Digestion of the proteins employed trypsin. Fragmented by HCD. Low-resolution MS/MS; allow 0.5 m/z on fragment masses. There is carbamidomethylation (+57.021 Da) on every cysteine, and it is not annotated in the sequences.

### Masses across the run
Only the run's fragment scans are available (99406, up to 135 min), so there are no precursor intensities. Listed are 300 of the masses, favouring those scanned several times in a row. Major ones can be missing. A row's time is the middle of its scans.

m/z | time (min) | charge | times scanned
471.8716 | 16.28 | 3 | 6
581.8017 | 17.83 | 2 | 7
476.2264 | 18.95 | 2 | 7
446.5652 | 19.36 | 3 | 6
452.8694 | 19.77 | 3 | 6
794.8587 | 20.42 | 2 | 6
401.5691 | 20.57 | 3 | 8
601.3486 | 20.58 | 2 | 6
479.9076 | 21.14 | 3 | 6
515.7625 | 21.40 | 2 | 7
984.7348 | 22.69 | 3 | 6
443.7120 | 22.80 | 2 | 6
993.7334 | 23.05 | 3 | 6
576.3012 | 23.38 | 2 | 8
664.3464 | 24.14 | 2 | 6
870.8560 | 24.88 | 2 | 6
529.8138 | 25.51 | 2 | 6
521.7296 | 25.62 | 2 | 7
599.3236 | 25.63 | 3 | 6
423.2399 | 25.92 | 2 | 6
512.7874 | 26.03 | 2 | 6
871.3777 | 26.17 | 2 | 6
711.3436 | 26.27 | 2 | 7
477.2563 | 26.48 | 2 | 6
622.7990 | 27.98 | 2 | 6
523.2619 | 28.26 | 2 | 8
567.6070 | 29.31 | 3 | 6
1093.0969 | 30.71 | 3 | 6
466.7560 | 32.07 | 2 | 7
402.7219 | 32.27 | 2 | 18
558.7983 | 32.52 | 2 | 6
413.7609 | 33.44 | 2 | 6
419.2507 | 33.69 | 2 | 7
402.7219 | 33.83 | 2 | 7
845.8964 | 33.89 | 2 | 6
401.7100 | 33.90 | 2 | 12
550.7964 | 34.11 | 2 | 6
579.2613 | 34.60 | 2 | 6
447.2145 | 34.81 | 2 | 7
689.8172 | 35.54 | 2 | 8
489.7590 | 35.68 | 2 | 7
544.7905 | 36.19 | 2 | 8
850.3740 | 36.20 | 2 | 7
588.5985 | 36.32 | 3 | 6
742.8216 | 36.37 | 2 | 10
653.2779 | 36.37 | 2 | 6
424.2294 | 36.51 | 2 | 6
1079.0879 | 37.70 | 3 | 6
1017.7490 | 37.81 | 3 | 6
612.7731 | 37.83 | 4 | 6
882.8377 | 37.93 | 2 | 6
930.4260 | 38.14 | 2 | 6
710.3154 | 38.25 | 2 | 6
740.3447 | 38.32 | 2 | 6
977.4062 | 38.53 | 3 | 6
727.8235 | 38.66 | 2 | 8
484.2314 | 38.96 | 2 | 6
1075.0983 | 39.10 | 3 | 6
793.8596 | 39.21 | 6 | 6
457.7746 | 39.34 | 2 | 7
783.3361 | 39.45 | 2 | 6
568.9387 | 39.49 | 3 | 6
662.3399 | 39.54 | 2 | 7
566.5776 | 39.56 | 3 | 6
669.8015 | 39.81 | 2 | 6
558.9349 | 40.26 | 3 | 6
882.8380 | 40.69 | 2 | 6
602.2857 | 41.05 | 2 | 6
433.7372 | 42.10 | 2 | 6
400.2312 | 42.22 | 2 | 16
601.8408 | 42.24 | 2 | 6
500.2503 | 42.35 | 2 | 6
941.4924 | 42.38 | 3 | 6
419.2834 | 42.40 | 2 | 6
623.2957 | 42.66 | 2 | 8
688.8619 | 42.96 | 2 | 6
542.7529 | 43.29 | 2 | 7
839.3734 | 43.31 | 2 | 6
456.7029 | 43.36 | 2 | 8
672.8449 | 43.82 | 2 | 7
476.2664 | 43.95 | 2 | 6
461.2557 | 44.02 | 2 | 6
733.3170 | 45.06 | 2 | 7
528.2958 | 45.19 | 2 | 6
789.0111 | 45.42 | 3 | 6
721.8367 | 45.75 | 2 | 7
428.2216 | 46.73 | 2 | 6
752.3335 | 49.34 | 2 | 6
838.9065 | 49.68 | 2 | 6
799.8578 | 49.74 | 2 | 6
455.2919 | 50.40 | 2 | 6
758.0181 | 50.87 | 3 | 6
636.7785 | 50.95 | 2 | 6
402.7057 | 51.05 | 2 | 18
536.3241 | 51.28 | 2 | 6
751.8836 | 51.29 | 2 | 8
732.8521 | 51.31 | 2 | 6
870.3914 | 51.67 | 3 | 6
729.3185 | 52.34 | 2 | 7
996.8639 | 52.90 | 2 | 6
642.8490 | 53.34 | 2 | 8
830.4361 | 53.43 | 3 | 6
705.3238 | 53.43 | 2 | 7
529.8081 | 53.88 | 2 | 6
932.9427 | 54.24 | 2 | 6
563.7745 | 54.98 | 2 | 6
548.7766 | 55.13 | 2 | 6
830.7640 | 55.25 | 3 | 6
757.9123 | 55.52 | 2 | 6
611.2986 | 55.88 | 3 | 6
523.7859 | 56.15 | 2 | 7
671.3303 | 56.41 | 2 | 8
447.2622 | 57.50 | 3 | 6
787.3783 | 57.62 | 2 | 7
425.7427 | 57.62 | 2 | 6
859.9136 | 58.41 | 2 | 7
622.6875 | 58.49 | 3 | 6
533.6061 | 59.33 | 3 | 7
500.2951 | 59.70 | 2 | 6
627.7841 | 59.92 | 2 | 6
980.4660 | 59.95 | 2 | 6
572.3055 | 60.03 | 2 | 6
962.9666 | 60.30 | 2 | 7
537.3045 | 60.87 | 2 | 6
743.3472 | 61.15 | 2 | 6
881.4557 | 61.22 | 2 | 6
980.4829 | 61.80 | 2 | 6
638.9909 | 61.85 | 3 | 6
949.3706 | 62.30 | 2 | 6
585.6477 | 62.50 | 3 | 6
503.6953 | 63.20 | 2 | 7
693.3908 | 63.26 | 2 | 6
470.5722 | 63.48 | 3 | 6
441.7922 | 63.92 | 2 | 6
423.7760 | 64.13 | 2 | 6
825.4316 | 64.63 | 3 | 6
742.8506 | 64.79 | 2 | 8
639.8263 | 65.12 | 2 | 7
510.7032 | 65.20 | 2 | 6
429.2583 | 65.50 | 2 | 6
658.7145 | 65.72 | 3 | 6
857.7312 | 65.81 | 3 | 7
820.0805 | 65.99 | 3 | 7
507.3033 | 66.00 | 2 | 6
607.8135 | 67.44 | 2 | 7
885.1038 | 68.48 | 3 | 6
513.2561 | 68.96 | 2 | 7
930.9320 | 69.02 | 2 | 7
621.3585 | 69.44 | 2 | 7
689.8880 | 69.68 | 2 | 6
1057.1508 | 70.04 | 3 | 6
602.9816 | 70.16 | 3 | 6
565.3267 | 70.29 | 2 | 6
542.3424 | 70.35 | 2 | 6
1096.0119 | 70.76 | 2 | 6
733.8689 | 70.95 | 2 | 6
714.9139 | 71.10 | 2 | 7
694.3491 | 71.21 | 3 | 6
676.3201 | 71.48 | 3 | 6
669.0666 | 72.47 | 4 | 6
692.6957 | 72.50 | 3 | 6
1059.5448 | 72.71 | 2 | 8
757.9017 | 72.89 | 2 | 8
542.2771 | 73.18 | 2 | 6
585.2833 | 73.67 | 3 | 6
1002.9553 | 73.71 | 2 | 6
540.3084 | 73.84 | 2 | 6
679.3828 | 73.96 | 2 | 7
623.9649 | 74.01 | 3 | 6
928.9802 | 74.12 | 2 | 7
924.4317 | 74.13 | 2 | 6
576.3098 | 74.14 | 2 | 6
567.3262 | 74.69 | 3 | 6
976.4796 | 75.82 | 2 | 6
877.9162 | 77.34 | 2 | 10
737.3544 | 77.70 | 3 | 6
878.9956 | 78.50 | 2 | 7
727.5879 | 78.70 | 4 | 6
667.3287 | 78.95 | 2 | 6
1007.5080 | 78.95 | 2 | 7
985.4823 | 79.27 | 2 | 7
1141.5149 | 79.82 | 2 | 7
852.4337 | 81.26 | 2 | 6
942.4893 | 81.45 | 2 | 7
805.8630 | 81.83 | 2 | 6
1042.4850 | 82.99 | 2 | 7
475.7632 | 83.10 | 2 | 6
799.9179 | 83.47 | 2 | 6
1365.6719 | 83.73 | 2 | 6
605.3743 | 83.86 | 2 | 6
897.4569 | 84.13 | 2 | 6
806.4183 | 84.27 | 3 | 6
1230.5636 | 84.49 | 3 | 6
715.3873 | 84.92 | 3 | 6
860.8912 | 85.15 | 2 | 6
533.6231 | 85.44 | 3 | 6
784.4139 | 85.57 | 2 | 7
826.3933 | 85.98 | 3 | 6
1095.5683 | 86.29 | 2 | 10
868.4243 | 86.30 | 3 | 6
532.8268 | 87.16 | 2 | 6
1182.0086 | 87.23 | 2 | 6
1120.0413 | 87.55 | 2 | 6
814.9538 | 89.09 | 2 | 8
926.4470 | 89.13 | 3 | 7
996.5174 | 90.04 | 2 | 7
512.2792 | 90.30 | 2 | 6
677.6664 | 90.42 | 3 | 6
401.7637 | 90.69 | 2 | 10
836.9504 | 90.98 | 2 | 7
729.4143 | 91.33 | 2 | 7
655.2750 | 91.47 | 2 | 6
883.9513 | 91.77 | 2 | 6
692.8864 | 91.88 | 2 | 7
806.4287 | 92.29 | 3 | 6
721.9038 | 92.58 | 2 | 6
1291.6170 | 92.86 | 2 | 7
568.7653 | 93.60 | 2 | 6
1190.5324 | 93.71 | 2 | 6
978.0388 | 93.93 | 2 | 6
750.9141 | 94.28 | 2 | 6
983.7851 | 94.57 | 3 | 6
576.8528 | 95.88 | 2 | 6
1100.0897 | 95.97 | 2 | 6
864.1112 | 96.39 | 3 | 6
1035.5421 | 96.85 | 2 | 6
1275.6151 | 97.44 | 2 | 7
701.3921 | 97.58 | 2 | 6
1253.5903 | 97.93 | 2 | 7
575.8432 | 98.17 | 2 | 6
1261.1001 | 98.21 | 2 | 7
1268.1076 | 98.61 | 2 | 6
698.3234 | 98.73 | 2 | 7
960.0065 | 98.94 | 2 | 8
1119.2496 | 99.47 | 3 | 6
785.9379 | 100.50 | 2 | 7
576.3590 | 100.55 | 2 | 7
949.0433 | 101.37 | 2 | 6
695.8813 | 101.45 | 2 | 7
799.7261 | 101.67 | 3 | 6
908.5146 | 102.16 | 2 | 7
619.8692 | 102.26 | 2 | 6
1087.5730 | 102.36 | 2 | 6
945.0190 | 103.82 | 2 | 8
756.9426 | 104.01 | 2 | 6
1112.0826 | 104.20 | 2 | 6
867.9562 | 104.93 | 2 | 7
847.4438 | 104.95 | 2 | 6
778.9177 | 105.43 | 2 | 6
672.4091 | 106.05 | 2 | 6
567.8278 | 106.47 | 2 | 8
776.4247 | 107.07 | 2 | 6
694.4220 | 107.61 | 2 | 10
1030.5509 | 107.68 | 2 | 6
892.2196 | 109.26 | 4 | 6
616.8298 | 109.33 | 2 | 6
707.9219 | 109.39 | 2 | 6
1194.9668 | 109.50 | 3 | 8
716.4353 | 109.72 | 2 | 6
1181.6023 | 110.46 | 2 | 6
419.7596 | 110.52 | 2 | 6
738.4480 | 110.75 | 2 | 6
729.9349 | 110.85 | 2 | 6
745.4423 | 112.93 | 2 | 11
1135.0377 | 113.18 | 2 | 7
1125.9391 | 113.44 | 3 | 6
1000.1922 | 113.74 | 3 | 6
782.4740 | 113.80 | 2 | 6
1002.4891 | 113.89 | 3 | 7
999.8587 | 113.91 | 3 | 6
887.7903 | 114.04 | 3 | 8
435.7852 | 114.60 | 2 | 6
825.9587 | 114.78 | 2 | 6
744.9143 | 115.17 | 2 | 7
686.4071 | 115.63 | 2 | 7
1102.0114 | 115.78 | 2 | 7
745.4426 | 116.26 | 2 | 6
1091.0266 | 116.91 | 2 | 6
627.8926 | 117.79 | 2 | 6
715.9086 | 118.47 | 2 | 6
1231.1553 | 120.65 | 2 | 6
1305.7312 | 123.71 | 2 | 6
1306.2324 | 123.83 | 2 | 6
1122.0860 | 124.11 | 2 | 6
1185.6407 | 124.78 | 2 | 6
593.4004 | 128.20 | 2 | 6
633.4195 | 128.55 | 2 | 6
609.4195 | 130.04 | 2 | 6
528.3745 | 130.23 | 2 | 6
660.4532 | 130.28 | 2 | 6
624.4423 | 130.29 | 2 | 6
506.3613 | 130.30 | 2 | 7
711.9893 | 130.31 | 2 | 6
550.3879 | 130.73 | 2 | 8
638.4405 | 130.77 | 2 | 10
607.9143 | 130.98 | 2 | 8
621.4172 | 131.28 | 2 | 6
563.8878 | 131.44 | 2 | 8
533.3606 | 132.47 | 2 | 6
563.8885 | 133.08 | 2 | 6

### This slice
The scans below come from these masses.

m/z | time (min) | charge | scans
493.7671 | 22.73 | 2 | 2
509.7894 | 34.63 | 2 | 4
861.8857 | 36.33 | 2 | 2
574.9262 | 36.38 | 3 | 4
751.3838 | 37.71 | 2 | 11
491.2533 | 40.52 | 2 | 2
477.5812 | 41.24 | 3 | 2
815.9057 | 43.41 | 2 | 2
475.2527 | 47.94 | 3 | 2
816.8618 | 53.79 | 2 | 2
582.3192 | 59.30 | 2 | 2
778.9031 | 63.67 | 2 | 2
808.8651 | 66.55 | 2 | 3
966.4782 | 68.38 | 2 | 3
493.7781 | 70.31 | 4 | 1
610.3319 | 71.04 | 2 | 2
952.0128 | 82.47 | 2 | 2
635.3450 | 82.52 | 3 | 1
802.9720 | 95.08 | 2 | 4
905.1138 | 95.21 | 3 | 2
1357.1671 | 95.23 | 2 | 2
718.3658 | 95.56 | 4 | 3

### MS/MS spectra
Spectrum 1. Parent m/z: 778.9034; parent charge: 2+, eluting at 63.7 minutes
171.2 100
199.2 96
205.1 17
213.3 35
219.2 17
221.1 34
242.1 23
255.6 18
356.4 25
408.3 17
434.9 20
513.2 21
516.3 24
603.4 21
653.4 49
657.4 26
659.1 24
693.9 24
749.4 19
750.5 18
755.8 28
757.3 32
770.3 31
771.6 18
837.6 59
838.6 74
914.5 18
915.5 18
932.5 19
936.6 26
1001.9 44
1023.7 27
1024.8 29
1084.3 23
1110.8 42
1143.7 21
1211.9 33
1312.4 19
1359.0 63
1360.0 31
Explained peaks: 171.2 is a2, 199.2 is b2, 408.3 is y3, 516.3 is b5-H2O, 603.4 is b6-H2O, 653.4 is y6, 770.3 is parent-H2O^2, 837.6 is y8, 936.6 is y9, 1023.7 is y10, 1110.8 is y11, 1211.9 is y12, 1359.0 is y13, 1360.0 is y13+i
Matches:
- VVFTSSVALSSATCK [confident]

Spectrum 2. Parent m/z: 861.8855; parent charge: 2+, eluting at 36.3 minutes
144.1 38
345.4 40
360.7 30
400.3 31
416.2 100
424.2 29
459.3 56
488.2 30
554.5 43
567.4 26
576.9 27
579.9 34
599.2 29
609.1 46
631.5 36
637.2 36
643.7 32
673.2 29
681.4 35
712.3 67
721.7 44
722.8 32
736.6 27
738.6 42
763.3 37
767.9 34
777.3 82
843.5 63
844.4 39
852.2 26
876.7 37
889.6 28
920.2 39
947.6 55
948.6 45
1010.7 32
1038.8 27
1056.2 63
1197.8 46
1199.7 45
Explained peaks: 599.2 is y9^2, 721.7 is y5, 777.3 is y12^2, 947.6 is y7, 1197.8 is y9
Matches:
- LGEPEYSPEECREK [probable]

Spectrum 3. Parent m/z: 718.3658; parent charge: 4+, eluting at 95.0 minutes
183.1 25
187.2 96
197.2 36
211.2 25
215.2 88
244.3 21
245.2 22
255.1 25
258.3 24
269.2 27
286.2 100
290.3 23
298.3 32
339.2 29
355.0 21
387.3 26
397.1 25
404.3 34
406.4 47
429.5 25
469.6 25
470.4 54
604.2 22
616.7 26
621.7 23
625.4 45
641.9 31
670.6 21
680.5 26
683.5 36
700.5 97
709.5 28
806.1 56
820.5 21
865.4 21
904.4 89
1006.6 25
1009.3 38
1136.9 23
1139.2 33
Explained peaks: 187.2 is a2, 197.2 is b2-H2O, 215.2 is b2, 258.3 is a3, 286.2 is b3, 387.3 is y4-NH3, 404.3 is y4, 641.9 is y11^2, 670.6 is y6, 680.5 is b14^2, 806.1 is y15^2, 904.4 is y17^2, 1006.6 is y9, 1009.3 is y19^2
Matches:
- TLAVPLSGDPLPVVTGAFEAQHEHGDGR [probable]

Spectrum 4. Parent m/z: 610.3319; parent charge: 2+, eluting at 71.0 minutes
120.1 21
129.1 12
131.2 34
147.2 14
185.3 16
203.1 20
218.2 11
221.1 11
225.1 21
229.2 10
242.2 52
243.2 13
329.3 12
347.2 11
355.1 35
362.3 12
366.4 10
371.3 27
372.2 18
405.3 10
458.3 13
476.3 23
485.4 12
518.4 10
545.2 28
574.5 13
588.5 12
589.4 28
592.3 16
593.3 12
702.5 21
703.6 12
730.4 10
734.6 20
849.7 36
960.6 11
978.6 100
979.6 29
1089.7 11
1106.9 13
Explained peaks: 120.1 is imm(F), 147.2 is y1, 218.2 is y2, 225.1 is b2-NH3, 242.2 is b2, 329.3 is y3-H2O, 347.2 is y3, 371.3 is b3, 458.3 is y4-H2O, 476.3 is y4, 518.4 is b4, 589.4 is y5, 702.5 is y6, 703.6 is y6+i, 849.7 is y7, 960.6 is y8-H2O, 978.6 is y8, 979.6 is y8+i
Matches:
- IQEFLLEEAK [confident]

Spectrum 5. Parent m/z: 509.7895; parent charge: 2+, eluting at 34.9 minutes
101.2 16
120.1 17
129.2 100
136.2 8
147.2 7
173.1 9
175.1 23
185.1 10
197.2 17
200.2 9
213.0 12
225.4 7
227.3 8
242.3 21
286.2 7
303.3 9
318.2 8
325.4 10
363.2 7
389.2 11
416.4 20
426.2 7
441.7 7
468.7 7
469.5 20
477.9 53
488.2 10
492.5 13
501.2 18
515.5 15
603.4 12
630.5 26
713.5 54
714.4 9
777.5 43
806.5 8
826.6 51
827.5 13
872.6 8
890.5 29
Explained peaks: 101.2 is a1, 175.1 is y1, 225.4 is b2-NH3, 242.3 is b2, 286.2 is y2-NH3, 303.3 is y2, 389.2 is b3, 416.4 is y3, 515.5 is y4, 603.4 is b5, 630.5 is y5, 777.5 is y6, 872.6 is y7-H2O, 890.5 is y7
Matches:
- KLM(ox)DVLQR [confident]

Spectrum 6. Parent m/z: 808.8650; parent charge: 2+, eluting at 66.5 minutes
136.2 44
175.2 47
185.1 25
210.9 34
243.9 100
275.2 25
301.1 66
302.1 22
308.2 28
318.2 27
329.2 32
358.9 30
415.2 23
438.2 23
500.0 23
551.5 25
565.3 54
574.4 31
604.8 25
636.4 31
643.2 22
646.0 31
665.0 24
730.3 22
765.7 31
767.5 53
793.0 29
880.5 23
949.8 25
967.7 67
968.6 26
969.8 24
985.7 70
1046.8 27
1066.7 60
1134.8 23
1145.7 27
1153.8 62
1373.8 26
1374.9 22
Explained peaks: 136.2 is imm(Y), 175.2 is y1, 243.9 is b2, 301.1 is b3, 551.5 is b5, 565.3 is y5, 636.4 is y6, 767.5 is y7, 880.5 is y8, 967.7 is y9, 968.6 is y9+i, 1066.7 is y10, 1153.8 is y11, 1373.8 is y13, 1374.9 is y13+i
Matches:
- DQGYSVSLMADSTSR [confident]

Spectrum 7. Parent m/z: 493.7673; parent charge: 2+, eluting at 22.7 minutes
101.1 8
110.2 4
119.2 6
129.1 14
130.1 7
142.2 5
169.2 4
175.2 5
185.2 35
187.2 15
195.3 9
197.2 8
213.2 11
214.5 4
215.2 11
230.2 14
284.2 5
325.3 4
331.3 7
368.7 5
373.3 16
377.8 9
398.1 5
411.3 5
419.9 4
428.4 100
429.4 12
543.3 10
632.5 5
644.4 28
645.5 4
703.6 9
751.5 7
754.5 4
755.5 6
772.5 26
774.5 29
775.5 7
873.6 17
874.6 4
Explained peaks: 175.2 is y1, 187.2 is a2, 197.2 is b2-H2O, 215.2 is b2, 325.3 is b3-H2O, 331.3 is y3, 377.8 is y7-H2O^2, 411.3 is y4-NH3, 428.4 is y4, 429.4 is y4+i, 543.3 is y5, 644.4 is y6, 645.5 is y6+i, 754.5 is y7-H2O, 755.5 is y7-NH3, 772.5 is y7, 873.6 is y8, 874.6 is y8+i
Matches:
- ITQTDPGVR [confident]

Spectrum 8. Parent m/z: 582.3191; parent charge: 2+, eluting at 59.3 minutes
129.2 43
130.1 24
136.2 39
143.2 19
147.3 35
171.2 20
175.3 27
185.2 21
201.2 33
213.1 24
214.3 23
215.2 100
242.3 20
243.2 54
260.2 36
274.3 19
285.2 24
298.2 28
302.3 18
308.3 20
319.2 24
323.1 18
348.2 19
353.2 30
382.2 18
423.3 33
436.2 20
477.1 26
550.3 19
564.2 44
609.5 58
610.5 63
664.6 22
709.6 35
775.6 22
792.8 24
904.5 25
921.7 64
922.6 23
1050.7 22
Explained peaks: 129.2 is y1-H2O, 136.2 is imm(Y), 147.3 is y1, 215.2 is a2, 242.3 is y2-H2O, 243.2 is b2, 260.2 is y2, 423.3 is y3, 664.6 is y5, 775.6 is y6-NH3, 904.5 is b7, 921.7 is y7, 922.6 is y7+i, 1050.7 is y8
Matches:
- LEEQLQYLK [confident]

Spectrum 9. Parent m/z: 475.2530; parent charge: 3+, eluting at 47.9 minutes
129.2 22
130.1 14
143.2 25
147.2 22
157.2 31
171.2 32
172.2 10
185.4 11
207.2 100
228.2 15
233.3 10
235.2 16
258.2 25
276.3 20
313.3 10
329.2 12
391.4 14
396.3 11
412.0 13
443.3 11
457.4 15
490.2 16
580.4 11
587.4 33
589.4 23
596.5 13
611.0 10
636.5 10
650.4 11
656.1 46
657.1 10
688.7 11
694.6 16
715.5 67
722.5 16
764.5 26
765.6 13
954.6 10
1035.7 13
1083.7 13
Explained peaks: 129.2 is y1-H2O, 143.2 is a2, 147.2 is y1, 171.2 is b2, 228.2 is b3, 258.2 is y2-H2O, 276.3 is y2, 391.4 is y3, 490.2 is y4, 589.4 is y5, 656.1 is y12^2, 954.6 is y8, 1083.7 is y9
Matches:
- LGGIEEHVVVDEK [confident]

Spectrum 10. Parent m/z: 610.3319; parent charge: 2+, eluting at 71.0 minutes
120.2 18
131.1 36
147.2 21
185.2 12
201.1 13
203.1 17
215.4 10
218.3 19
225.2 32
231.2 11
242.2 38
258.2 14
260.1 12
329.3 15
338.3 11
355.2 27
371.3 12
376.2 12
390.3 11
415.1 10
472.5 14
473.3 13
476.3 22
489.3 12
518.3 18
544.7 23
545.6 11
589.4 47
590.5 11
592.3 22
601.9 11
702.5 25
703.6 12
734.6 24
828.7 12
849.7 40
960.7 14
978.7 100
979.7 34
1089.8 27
Same precursor as scan 4 and at about the same time. Recurring here: scan 4's b4, y1, y2, y4, y5, y6, y7 and y8.
Explained peaks: 120.2 is imm(F), 147.2 is y1, 218.3 is y2, 225.2 is b2-NH3, 242.2 is b2, 329.3 is y3-H2O, 371.3 is b3, 476.3 is y4, 518.3 is b4, 589.4 is y5, 590.5 is y5+i, 702.5 is y6, 703.6 is y6+i, 849.7 is y7, 978.7 is y8, 979.7 is y8+i
Matches:
- IQEFLLEEAK [confident]

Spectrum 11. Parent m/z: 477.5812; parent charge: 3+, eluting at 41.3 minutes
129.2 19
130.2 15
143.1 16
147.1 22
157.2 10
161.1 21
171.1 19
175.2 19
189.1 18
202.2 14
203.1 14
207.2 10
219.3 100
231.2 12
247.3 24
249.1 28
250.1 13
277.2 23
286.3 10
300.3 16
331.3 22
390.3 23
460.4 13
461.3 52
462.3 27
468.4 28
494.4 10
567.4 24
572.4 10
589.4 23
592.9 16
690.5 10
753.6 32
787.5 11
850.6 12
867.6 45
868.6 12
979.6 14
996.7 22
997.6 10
Explained peaks: 129.2 is y1-H2O, 147.1 is y1, 219.3 is a2, 247.3 is b2, 331.3 is y3, 468.4 is y4, 567.4 is y5, 592.9 is y11^2, 753.6 is y7, 867.6 is y8, 868.6 is y8+i, 979.6 is y9-NH3, 996.7 is y9, 997.6 is y9+i
Matches:
- VFSTENGEVHALK [confident]

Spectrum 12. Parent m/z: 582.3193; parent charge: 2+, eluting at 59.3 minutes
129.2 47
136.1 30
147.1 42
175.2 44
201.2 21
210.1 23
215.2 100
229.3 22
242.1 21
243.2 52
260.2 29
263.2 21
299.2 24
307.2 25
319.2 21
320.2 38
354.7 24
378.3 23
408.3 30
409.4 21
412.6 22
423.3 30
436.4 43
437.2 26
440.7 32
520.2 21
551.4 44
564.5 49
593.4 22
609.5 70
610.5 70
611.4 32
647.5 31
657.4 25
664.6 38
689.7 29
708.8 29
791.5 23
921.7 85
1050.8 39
Same precursor as scan 8 and at about the same time. Shared peaks include scan 8's b2, y1, y2, y3, y5, y7 and y8.
Explained peaks: 129.2 is y1-H2O, 136.1 is imm(Y), 147.1 is y1, 215.2 is a2, 242.1 is y2-H2O, 243.2 is b2, 260.2 is y2, 423.3 is y3, 551.4 is y4, 664.6 is y5, 921.7 is y7, 1050.8 is y8
Matches:
- LEEQLQYLK [confident]

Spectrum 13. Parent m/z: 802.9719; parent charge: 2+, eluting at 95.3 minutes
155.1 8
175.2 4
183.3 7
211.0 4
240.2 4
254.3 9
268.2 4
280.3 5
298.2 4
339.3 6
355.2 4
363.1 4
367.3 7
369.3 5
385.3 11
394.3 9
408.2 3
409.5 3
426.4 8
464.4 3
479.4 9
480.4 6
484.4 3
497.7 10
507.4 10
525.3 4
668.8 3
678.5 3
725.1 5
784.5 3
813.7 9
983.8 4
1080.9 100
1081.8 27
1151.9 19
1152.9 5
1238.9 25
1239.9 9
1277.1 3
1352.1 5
Explained peaks: 175.2 is y1, 254.3 is b3, 339.3 is a4, 385.3 is y3, 426.4 is a5, 484.4 is y4, 497.7 is a6, 507.4 is b6-H2O, 525.3 is b6, 725.1 is y14^2, 813.7 is y7, 983.8 is y9, 1080.9 is y10, 1081.8 is y10+i, 1151.9 is y11, 1152.9 is y11+i, 1238.9 is y12, 1239.9 is y12+i, 1352.1 is y13
Matches:
- VGPLSAPGIELSVPLR [confident]

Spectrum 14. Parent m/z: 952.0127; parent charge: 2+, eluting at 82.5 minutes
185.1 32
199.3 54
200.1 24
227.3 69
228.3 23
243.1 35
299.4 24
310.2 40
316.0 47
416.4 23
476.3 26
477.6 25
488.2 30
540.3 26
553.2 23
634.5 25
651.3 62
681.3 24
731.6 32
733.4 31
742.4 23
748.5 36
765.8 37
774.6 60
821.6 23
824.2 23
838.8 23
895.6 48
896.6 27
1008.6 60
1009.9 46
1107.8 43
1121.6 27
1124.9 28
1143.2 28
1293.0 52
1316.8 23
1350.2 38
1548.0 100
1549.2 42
Explained peaks: 199.3 is a2, 227.3 is b2, 476.3 is y4, 634.5 is y6, 748.5 is y7, 774.6 is y15^2, 895.6 is y8 or b9, 1008.6 is y9, 1107.8 is y10, 1293.0 is y12, 1548.0 is y15, 1549.2 is y15+i
Matches:
- LIEPTGGQVIFNGTDITK [confident]

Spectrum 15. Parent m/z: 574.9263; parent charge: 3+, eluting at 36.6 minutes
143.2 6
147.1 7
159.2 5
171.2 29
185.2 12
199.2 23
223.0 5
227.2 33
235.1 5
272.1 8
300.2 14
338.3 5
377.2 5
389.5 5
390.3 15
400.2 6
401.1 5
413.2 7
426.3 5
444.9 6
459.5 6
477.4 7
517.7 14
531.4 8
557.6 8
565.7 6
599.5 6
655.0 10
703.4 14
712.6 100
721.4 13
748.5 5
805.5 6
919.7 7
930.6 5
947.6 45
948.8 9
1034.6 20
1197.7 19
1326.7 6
Same neutral mass as scan 2, in a different charge state and at about the same time. Shared peaks include scan 2's y5, y7, y9 and y9^2.
Explained peaks: 143.2 is a2, 147.1 is y1, 171.2 is b2, 199.2 is b4^2, 272.1 is a3, 300.2 is b3, 400.2 is y9^3, 517.7 is y8^2, 557.6 is b10-H2O^2, 599.5 is y9^2, 655.0 is y10-H2O^2, 703.4 is y5-H2O or y11-H2O^2, 712.6 is y11^2, 721.4 is y5, 805.5 is y13^2, 947.6 is y7, 948.8 is y7+i, 1034.6 is y8, 1197.7 is y9, 1326.7 is y10
Matches:
- LGEPEYSPEECREK [confident]

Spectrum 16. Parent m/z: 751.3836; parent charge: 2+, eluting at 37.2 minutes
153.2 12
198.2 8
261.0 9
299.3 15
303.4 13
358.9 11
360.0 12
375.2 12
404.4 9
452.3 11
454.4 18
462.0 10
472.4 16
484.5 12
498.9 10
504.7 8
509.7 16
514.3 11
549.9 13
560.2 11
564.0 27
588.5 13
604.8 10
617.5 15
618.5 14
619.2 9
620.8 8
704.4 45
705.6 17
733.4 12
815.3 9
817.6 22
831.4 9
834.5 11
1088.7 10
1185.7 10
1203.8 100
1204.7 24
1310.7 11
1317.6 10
Explained peaks: 153.2 is b2-H2O, 299.3 is b3, 303.4 is y2, 560.2 is y5, 617.5 is y6, 704.4 is y7, 705.6 is y7+i, 817.6 is y8, 1088.7 is y11-H2O, 1185.7 is y12-H2O, 1203.8 is y12, 1204.7 is y12+i, 1310.7 is b14-NH3
Matches:
- IGQPSTTLSGGEAQR [probable]

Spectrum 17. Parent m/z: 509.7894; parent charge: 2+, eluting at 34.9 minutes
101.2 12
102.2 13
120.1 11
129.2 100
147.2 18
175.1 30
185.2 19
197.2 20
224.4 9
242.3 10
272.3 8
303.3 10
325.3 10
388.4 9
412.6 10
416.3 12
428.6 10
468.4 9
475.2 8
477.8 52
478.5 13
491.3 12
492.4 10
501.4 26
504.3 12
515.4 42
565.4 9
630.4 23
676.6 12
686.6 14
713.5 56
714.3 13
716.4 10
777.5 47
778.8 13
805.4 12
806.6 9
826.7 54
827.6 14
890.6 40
Same precursor as scan 5 and at about the same time. Recurring here: that scan's b2, y1, y2, y3, y4, y5, y6 and y7.
Explained peaks: 101.2 is a1, 175.1 is y1, 242.3 is b2, 303.3 is y2, 416.3 is y3, 504.3 is b4, 515.4 is y4, 630.4 is y5, 716.4 is b6, 777.5 is y6, 890.6 is y7
Matches:
- KLM(ox)DVLQR [confident]

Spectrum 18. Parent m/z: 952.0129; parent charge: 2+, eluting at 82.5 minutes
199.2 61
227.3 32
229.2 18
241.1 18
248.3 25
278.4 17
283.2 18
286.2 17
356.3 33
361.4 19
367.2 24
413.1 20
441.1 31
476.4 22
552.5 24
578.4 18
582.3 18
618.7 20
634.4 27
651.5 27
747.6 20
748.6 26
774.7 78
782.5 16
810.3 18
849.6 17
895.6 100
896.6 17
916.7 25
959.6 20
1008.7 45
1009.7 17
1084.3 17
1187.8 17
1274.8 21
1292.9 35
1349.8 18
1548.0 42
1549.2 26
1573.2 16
The same precursor as scan 14 and at about the same time. Recurring here: scan 14's b2, y4, y6, y7, y12, y15 and y15^2.
Explained peaks: 199.2 is a2, 227.3 is b2, 248.3 is y2, 356.3 is b3, 361.4 is y3, 476.4 is y4, 618.7 is y11^2, 634.4 is y6, 651.5 is b7-NH3, 748.6 is y7, 774.7 is y15^2, 895.6 is y8 or b9, 1008.7 is y9 or b10, 1274.8 is y12-H2O, 1292.9 is y12, 1349.8 is y13, 1548.0 is y15
Matches:
- LIEPTGGQVIFNGTDITK [confident]

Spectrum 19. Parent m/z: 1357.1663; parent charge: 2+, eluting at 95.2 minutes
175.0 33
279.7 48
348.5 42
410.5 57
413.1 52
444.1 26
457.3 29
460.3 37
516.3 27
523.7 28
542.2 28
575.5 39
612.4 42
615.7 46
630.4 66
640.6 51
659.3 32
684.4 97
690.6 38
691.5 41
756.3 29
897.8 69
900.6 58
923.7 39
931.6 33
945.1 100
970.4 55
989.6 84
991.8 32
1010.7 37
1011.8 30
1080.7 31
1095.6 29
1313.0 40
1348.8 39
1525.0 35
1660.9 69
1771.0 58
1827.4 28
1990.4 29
Explained peaks: 175.0 is y1, 460.3 is y4, 542.2 is b5, 575.5 is y5, 684.4 is b7, 690.6 is y6, 931.6 is y8, 1095.6 is b12-NH3
Matches:
- IEEVAAAGGEQGATEALQGQIDDLTAR [probable]

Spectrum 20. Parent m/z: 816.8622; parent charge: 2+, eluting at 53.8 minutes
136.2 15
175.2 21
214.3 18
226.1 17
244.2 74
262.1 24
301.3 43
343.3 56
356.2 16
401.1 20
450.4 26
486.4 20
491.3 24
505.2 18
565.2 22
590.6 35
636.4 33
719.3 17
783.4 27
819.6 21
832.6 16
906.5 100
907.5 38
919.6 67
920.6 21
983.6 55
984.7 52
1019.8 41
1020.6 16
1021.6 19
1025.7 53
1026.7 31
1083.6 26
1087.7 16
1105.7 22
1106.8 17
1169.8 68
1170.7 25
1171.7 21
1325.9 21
Relative to scan 6, this peptide measures about 15.99 Da heavier. Recurring here: scan 6's b2, b3, y1, y5 and y6. Moved by the same mass: scan 6's y7 to 783.4, y9 to 983.6, y11 to 1169.8.
Explained peaks: 136.2 is imm(Y), 175.2 is y1, 226.1 is b2-H2O, 244.2 is b2, 262.1 is y2, 301.3 is b3, 450.4 is y4, 565.2 is y5, 636.4 is y6, 719.3 is b7-H2O, 783.4 is y7, 832.6 is b8-H2O, 983.6 is y9, 1169.8 is y11, 1170.7 is y11+i
Matches:
- DQGYSVSLM(ox)ADSTSR [confident]

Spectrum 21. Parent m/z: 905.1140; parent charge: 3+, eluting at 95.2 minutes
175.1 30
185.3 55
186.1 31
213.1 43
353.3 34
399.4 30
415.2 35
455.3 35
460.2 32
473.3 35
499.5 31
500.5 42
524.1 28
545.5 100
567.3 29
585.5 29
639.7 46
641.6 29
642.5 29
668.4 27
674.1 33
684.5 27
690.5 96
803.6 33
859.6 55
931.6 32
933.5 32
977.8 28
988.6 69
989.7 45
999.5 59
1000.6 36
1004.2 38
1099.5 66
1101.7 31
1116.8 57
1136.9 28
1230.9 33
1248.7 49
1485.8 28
The same neutral mass as scan 19, in a different charge state and at about the same time. The peaks in common include that scan's b7, y1, y4, y6 and y8.
Explained peaks: 175.1 is y1, 460.2 is y4, 585.5 is a6, 684.5 is b7, 690.5 is y6, 803.6 is y7, 931.6 is y8, 988.6 is y9, 989.7 is y9+i, 1116.8 is y10
Matches:
- IEEVAAAGGEQGATEALQGQIDDLTAR [probable]

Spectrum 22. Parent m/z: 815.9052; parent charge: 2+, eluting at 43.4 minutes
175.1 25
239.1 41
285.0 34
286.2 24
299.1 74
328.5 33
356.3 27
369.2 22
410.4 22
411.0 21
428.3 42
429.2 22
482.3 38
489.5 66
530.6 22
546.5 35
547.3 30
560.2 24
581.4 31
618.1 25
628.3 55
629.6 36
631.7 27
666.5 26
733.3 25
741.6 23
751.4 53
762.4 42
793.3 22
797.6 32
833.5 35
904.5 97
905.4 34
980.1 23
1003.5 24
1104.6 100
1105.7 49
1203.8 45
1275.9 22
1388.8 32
Explained peaks: 175.1 is y1, 356.3 is y4-H2O, 410.4 is b4-H2O, 428.3 is b4, 546.5 is y6, 628.3 is b6, 666.5 is y14^2, 751.4 is y16^2, 762.4 is y8, 833.5 is y9, 904.5 is y10, 905.4 is y10+i, 1003.5 is y11, 1104.6 is y12, 1105.7 is y12+i, 1203.8 is y13
Matches:
- EVAQVTVAASEDGGAAR [confident]

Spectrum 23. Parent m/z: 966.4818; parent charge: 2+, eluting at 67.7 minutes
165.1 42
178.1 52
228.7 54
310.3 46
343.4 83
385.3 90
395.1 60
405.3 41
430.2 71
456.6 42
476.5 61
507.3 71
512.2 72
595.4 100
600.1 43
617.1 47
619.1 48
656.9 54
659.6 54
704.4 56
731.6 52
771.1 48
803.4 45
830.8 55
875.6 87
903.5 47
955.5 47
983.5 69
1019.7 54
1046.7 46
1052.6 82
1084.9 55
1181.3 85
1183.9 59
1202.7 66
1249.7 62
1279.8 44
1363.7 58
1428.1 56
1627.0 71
Explained peaks: none
Matches: no peptide assigned

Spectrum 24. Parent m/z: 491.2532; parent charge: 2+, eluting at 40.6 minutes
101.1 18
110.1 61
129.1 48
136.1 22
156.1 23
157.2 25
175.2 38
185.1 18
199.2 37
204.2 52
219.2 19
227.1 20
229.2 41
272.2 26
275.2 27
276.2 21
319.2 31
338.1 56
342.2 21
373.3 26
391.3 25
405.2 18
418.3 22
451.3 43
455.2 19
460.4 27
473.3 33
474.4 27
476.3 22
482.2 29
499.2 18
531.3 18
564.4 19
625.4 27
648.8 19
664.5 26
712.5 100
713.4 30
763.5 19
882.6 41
Explained peaks: 129.1 is a2, 136.1 is imm(Y), 157.2 is b2, 175.2 is y1, 405.2 is y3, 482.2 is parent-H2O^2, 625.4 is y5, 712.5 is y6, 713.4 is y6+i, 882.6 is y8
Matches:
- VGLSGYETR [confident]

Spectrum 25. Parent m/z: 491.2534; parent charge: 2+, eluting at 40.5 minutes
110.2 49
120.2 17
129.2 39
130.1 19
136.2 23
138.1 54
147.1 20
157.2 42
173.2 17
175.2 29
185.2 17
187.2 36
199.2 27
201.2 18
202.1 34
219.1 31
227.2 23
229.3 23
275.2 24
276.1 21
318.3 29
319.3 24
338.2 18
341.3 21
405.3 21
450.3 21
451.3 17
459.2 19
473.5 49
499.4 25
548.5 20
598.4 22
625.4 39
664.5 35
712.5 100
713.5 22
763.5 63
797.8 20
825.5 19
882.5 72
Same precursor as scan 24 and at about the same time. Recurring here: scan 24's b2, y1, y3, y5, y6 and y8.
Explained peaks: 129.2 is a2, 136.2 is imm(Y), 157.2 is b2, 175.2 is y1, 405.3 is y3, 625.4 is y5, 712.5 is y6, 713.5 is y6+i, 825.5 is y7, 882.5 is y8
Matches:
- VGLSGYETR [confident]

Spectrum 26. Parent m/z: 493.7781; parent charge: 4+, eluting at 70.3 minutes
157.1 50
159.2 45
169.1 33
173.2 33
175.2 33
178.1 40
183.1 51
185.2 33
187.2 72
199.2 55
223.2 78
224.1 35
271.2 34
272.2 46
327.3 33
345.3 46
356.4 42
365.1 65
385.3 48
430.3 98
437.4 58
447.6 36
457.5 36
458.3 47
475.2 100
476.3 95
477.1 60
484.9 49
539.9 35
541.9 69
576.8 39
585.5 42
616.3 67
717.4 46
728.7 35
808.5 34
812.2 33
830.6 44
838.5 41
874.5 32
Explained peaks: 159.2 is a2, 187.2 is b2, 430.3 is y4, 812.2 is y14^2
Matches:
- VSYPIYHIDNIVKPVSK [unlikely]

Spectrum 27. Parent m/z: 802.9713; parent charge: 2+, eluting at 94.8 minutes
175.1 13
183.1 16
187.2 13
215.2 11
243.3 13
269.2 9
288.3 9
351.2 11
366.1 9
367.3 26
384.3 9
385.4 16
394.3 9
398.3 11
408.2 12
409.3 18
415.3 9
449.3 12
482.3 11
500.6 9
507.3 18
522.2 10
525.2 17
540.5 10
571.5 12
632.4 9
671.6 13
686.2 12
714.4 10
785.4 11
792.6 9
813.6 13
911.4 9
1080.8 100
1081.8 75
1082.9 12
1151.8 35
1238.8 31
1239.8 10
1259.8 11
The same precursor as scan 13. The peaks in common include scan 13's y1, y3, y7, y10, y11 and y12.
Explained peaks: 175.1 is y1, 288.3 is y2, 367.3 is b4, 385.4 is y3, 507.3 is b6-H2O, 571.5 is y5, 792.6 is b9, 813.6 is y7, 1080.8 is y10, 1081.8 is y10+i, 1151.8 is y11, 1238.8 is y12, 1239.8 is y12+i
Matches:
- VGPLSAPGIELSVPLR [confident]

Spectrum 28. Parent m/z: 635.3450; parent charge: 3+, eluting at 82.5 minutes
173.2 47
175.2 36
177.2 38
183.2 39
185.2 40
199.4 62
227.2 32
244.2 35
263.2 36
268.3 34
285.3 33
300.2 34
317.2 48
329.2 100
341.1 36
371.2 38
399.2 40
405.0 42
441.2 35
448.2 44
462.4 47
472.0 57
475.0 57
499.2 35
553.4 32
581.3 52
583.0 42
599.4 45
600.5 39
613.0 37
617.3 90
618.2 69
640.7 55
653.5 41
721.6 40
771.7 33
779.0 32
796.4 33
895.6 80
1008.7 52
Explained peaks: 199.4 is a2, 227.2 is b2, 796.4 is b8, 895.6 is y8 or b9, 1008.7 is y9 or b10
Matches:
- LIEPTGGQVIFNGTDITK picked at isotope +1 [likely]

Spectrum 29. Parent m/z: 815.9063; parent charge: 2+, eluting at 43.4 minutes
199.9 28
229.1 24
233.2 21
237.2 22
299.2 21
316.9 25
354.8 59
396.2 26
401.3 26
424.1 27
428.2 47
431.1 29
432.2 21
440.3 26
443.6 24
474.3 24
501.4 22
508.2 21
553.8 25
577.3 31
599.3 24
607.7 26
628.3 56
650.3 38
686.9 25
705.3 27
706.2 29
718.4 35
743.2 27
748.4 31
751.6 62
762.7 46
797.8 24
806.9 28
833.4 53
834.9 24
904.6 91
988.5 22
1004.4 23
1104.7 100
Same precursor as scan 22 and at about the same time. Shared peaks include scan 22's b4, b6, y8, y9, y10, y12 and y16^2.
Explained peaks: 229.1 is b2, 299.2 is y3-H2O, 428.2 is b4, 431.1 is y5, 628.3 is b6, 751.6 is y16^2, 762.7 is y8, 806.9 is parent-H2O^2, 833.4 is y9, 904.6 is y10, 1104.7 is y12
Matches:
- EVAQVTVAASEDGGAAR [confident]

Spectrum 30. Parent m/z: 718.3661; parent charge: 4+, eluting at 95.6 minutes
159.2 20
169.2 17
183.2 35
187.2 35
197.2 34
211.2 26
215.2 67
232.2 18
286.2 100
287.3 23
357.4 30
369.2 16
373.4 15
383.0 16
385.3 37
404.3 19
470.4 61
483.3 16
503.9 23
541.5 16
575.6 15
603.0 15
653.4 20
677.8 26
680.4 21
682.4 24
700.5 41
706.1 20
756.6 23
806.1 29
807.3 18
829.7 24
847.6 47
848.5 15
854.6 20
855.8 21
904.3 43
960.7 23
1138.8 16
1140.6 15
The same precursor as scan 3. Recurring here: that scan's b2, b3, b14^2, y4, y15^2 and y17^2.
Explained peaks: 187.2 is a2, 197.2 is b2-H2O, 215.2 is b2, 232.2 is y2, 286.2 is b3, 385.3 is b4, 404.3 is y4, 503.9 is y9^2, 603.0 is y17^3, 653.4 is y6-NH3, 680.4 is b14^2, 682.4 is b7, 706.1 is y13^2, 756.6 is y14^2, 806.1 is y15^2, 829.7 is y24^3, 854.6 is b9, 855.8 is y16^2, 904.3 is y17^2, 960.7 is y18^2, 1138.8 is y22^2
Matches:
- TLAVPLSGDPLPVVTGAFEAQHEHGDGR [confident]

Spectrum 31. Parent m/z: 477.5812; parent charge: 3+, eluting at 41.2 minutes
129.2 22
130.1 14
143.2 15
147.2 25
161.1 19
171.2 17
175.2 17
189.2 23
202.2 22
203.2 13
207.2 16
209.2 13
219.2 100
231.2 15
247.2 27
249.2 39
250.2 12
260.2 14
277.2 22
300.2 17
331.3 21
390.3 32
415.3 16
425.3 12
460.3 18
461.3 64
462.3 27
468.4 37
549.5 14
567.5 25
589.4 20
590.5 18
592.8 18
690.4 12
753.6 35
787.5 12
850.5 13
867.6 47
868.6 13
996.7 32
The same precursor as scan 11 and at about the same time. Recurring here: that scan's b2, y1, y3, y4, y5, y7, y8 and y9.
Explained peaks: 129.2 is y1-H2O, 147.2 is y1, 219.2 is a2, 247.2 is b2, 260.2 is y2, 331.3 is y3, 425.3 is y8-H2O^2, 468.4 is y4, 549.5 is y10^2, 567.5 is y5, 753.6 is y7, 850.5 is y8-NH3, 867.6 is y8, 868.6 is y8+i, 996.7 is y9
Matches:
- VFSTENGEVHALK [confident]

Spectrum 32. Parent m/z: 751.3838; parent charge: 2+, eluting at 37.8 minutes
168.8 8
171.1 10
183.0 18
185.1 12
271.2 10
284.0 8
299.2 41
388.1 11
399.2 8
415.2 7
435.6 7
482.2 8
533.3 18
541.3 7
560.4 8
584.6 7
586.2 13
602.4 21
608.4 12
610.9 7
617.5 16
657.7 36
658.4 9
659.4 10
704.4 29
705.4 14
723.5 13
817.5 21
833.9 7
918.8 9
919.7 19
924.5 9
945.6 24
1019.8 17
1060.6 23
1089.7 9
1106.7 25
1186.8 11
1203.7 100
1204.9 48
The same precursor as scan 16. Recurring here: that scan's b3, y5, y6, y7, y8 and y12.
Explained peaks: 171.1 is b2, 271.2 is a3, 299.2 is b3, 560.4 is y5, 584.6 is b6, 602.4 is y12^2, 617.5 is y6, 657.7 is y13-H2O^2, 704.4 is y7, 705.4 is y7+i, 817.5 is y8, 918.8 is y9, 924.5 is b10-H2O, 1019.8 is y10, 1089.7 is y11-NH3, 1106.7 is y11, 1186.8 is y12-NH3, 1203.7 is y12
Matches:
- IGQPSTTLSGGEAQR [confident]

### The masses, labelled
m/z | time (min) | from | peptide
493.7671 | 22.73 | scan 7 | ITQTDPGVR
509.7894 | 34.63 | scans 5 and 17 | KLM(ox)DVLQR
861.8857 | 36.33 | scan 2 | LGEPEYSPEECREK
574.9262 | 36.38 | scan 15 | LGEPEYSPEECREK
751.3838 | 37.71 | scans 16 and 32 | IGQPSTTLSGGEAQR
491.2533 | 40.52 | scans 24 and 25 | VGLSGYETR
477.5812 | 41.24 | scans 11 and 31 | VFSTENGEVHALK
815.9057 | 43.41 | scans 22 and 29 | EVAQVTVAASEDGGAAR
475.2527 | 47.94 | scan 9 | LGGIEEHVVVDEK
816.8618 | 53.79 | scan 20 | DQGYSVSLM(ox)ADSTSR
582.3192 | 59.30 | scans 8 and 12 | LEEQLQYLK
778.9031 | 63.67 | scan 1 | VVFTSSVALSSATCK
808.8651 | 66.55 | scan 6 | DQGYSVSLMADSTSR
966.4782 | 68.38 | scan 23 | unknown
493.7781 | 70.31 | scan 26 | VSYPIYHIDNIVKPVSK (only a guess)
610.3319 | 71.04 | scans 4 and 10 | IQEFLLEEAK
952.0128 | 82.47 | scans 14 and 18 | LIEPTGGQVIFNGTDITK
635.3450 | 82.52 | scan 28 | LIEPTGGQVIFNGTDITK picked at isotope +1 (uncertain)
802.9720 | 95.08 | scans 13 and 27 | VGPLSAPGIELSVPLR
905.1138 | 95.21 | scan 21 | IEEVAAAGGEQGATEALQGQIDDLTAR
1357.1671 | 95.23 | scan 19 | IEEVAAAGGEQGATEALQGQIDDLTAR
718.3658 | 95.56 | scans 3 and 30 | TLAVPLSGDPLPVVTGAFEAQHEHGDGR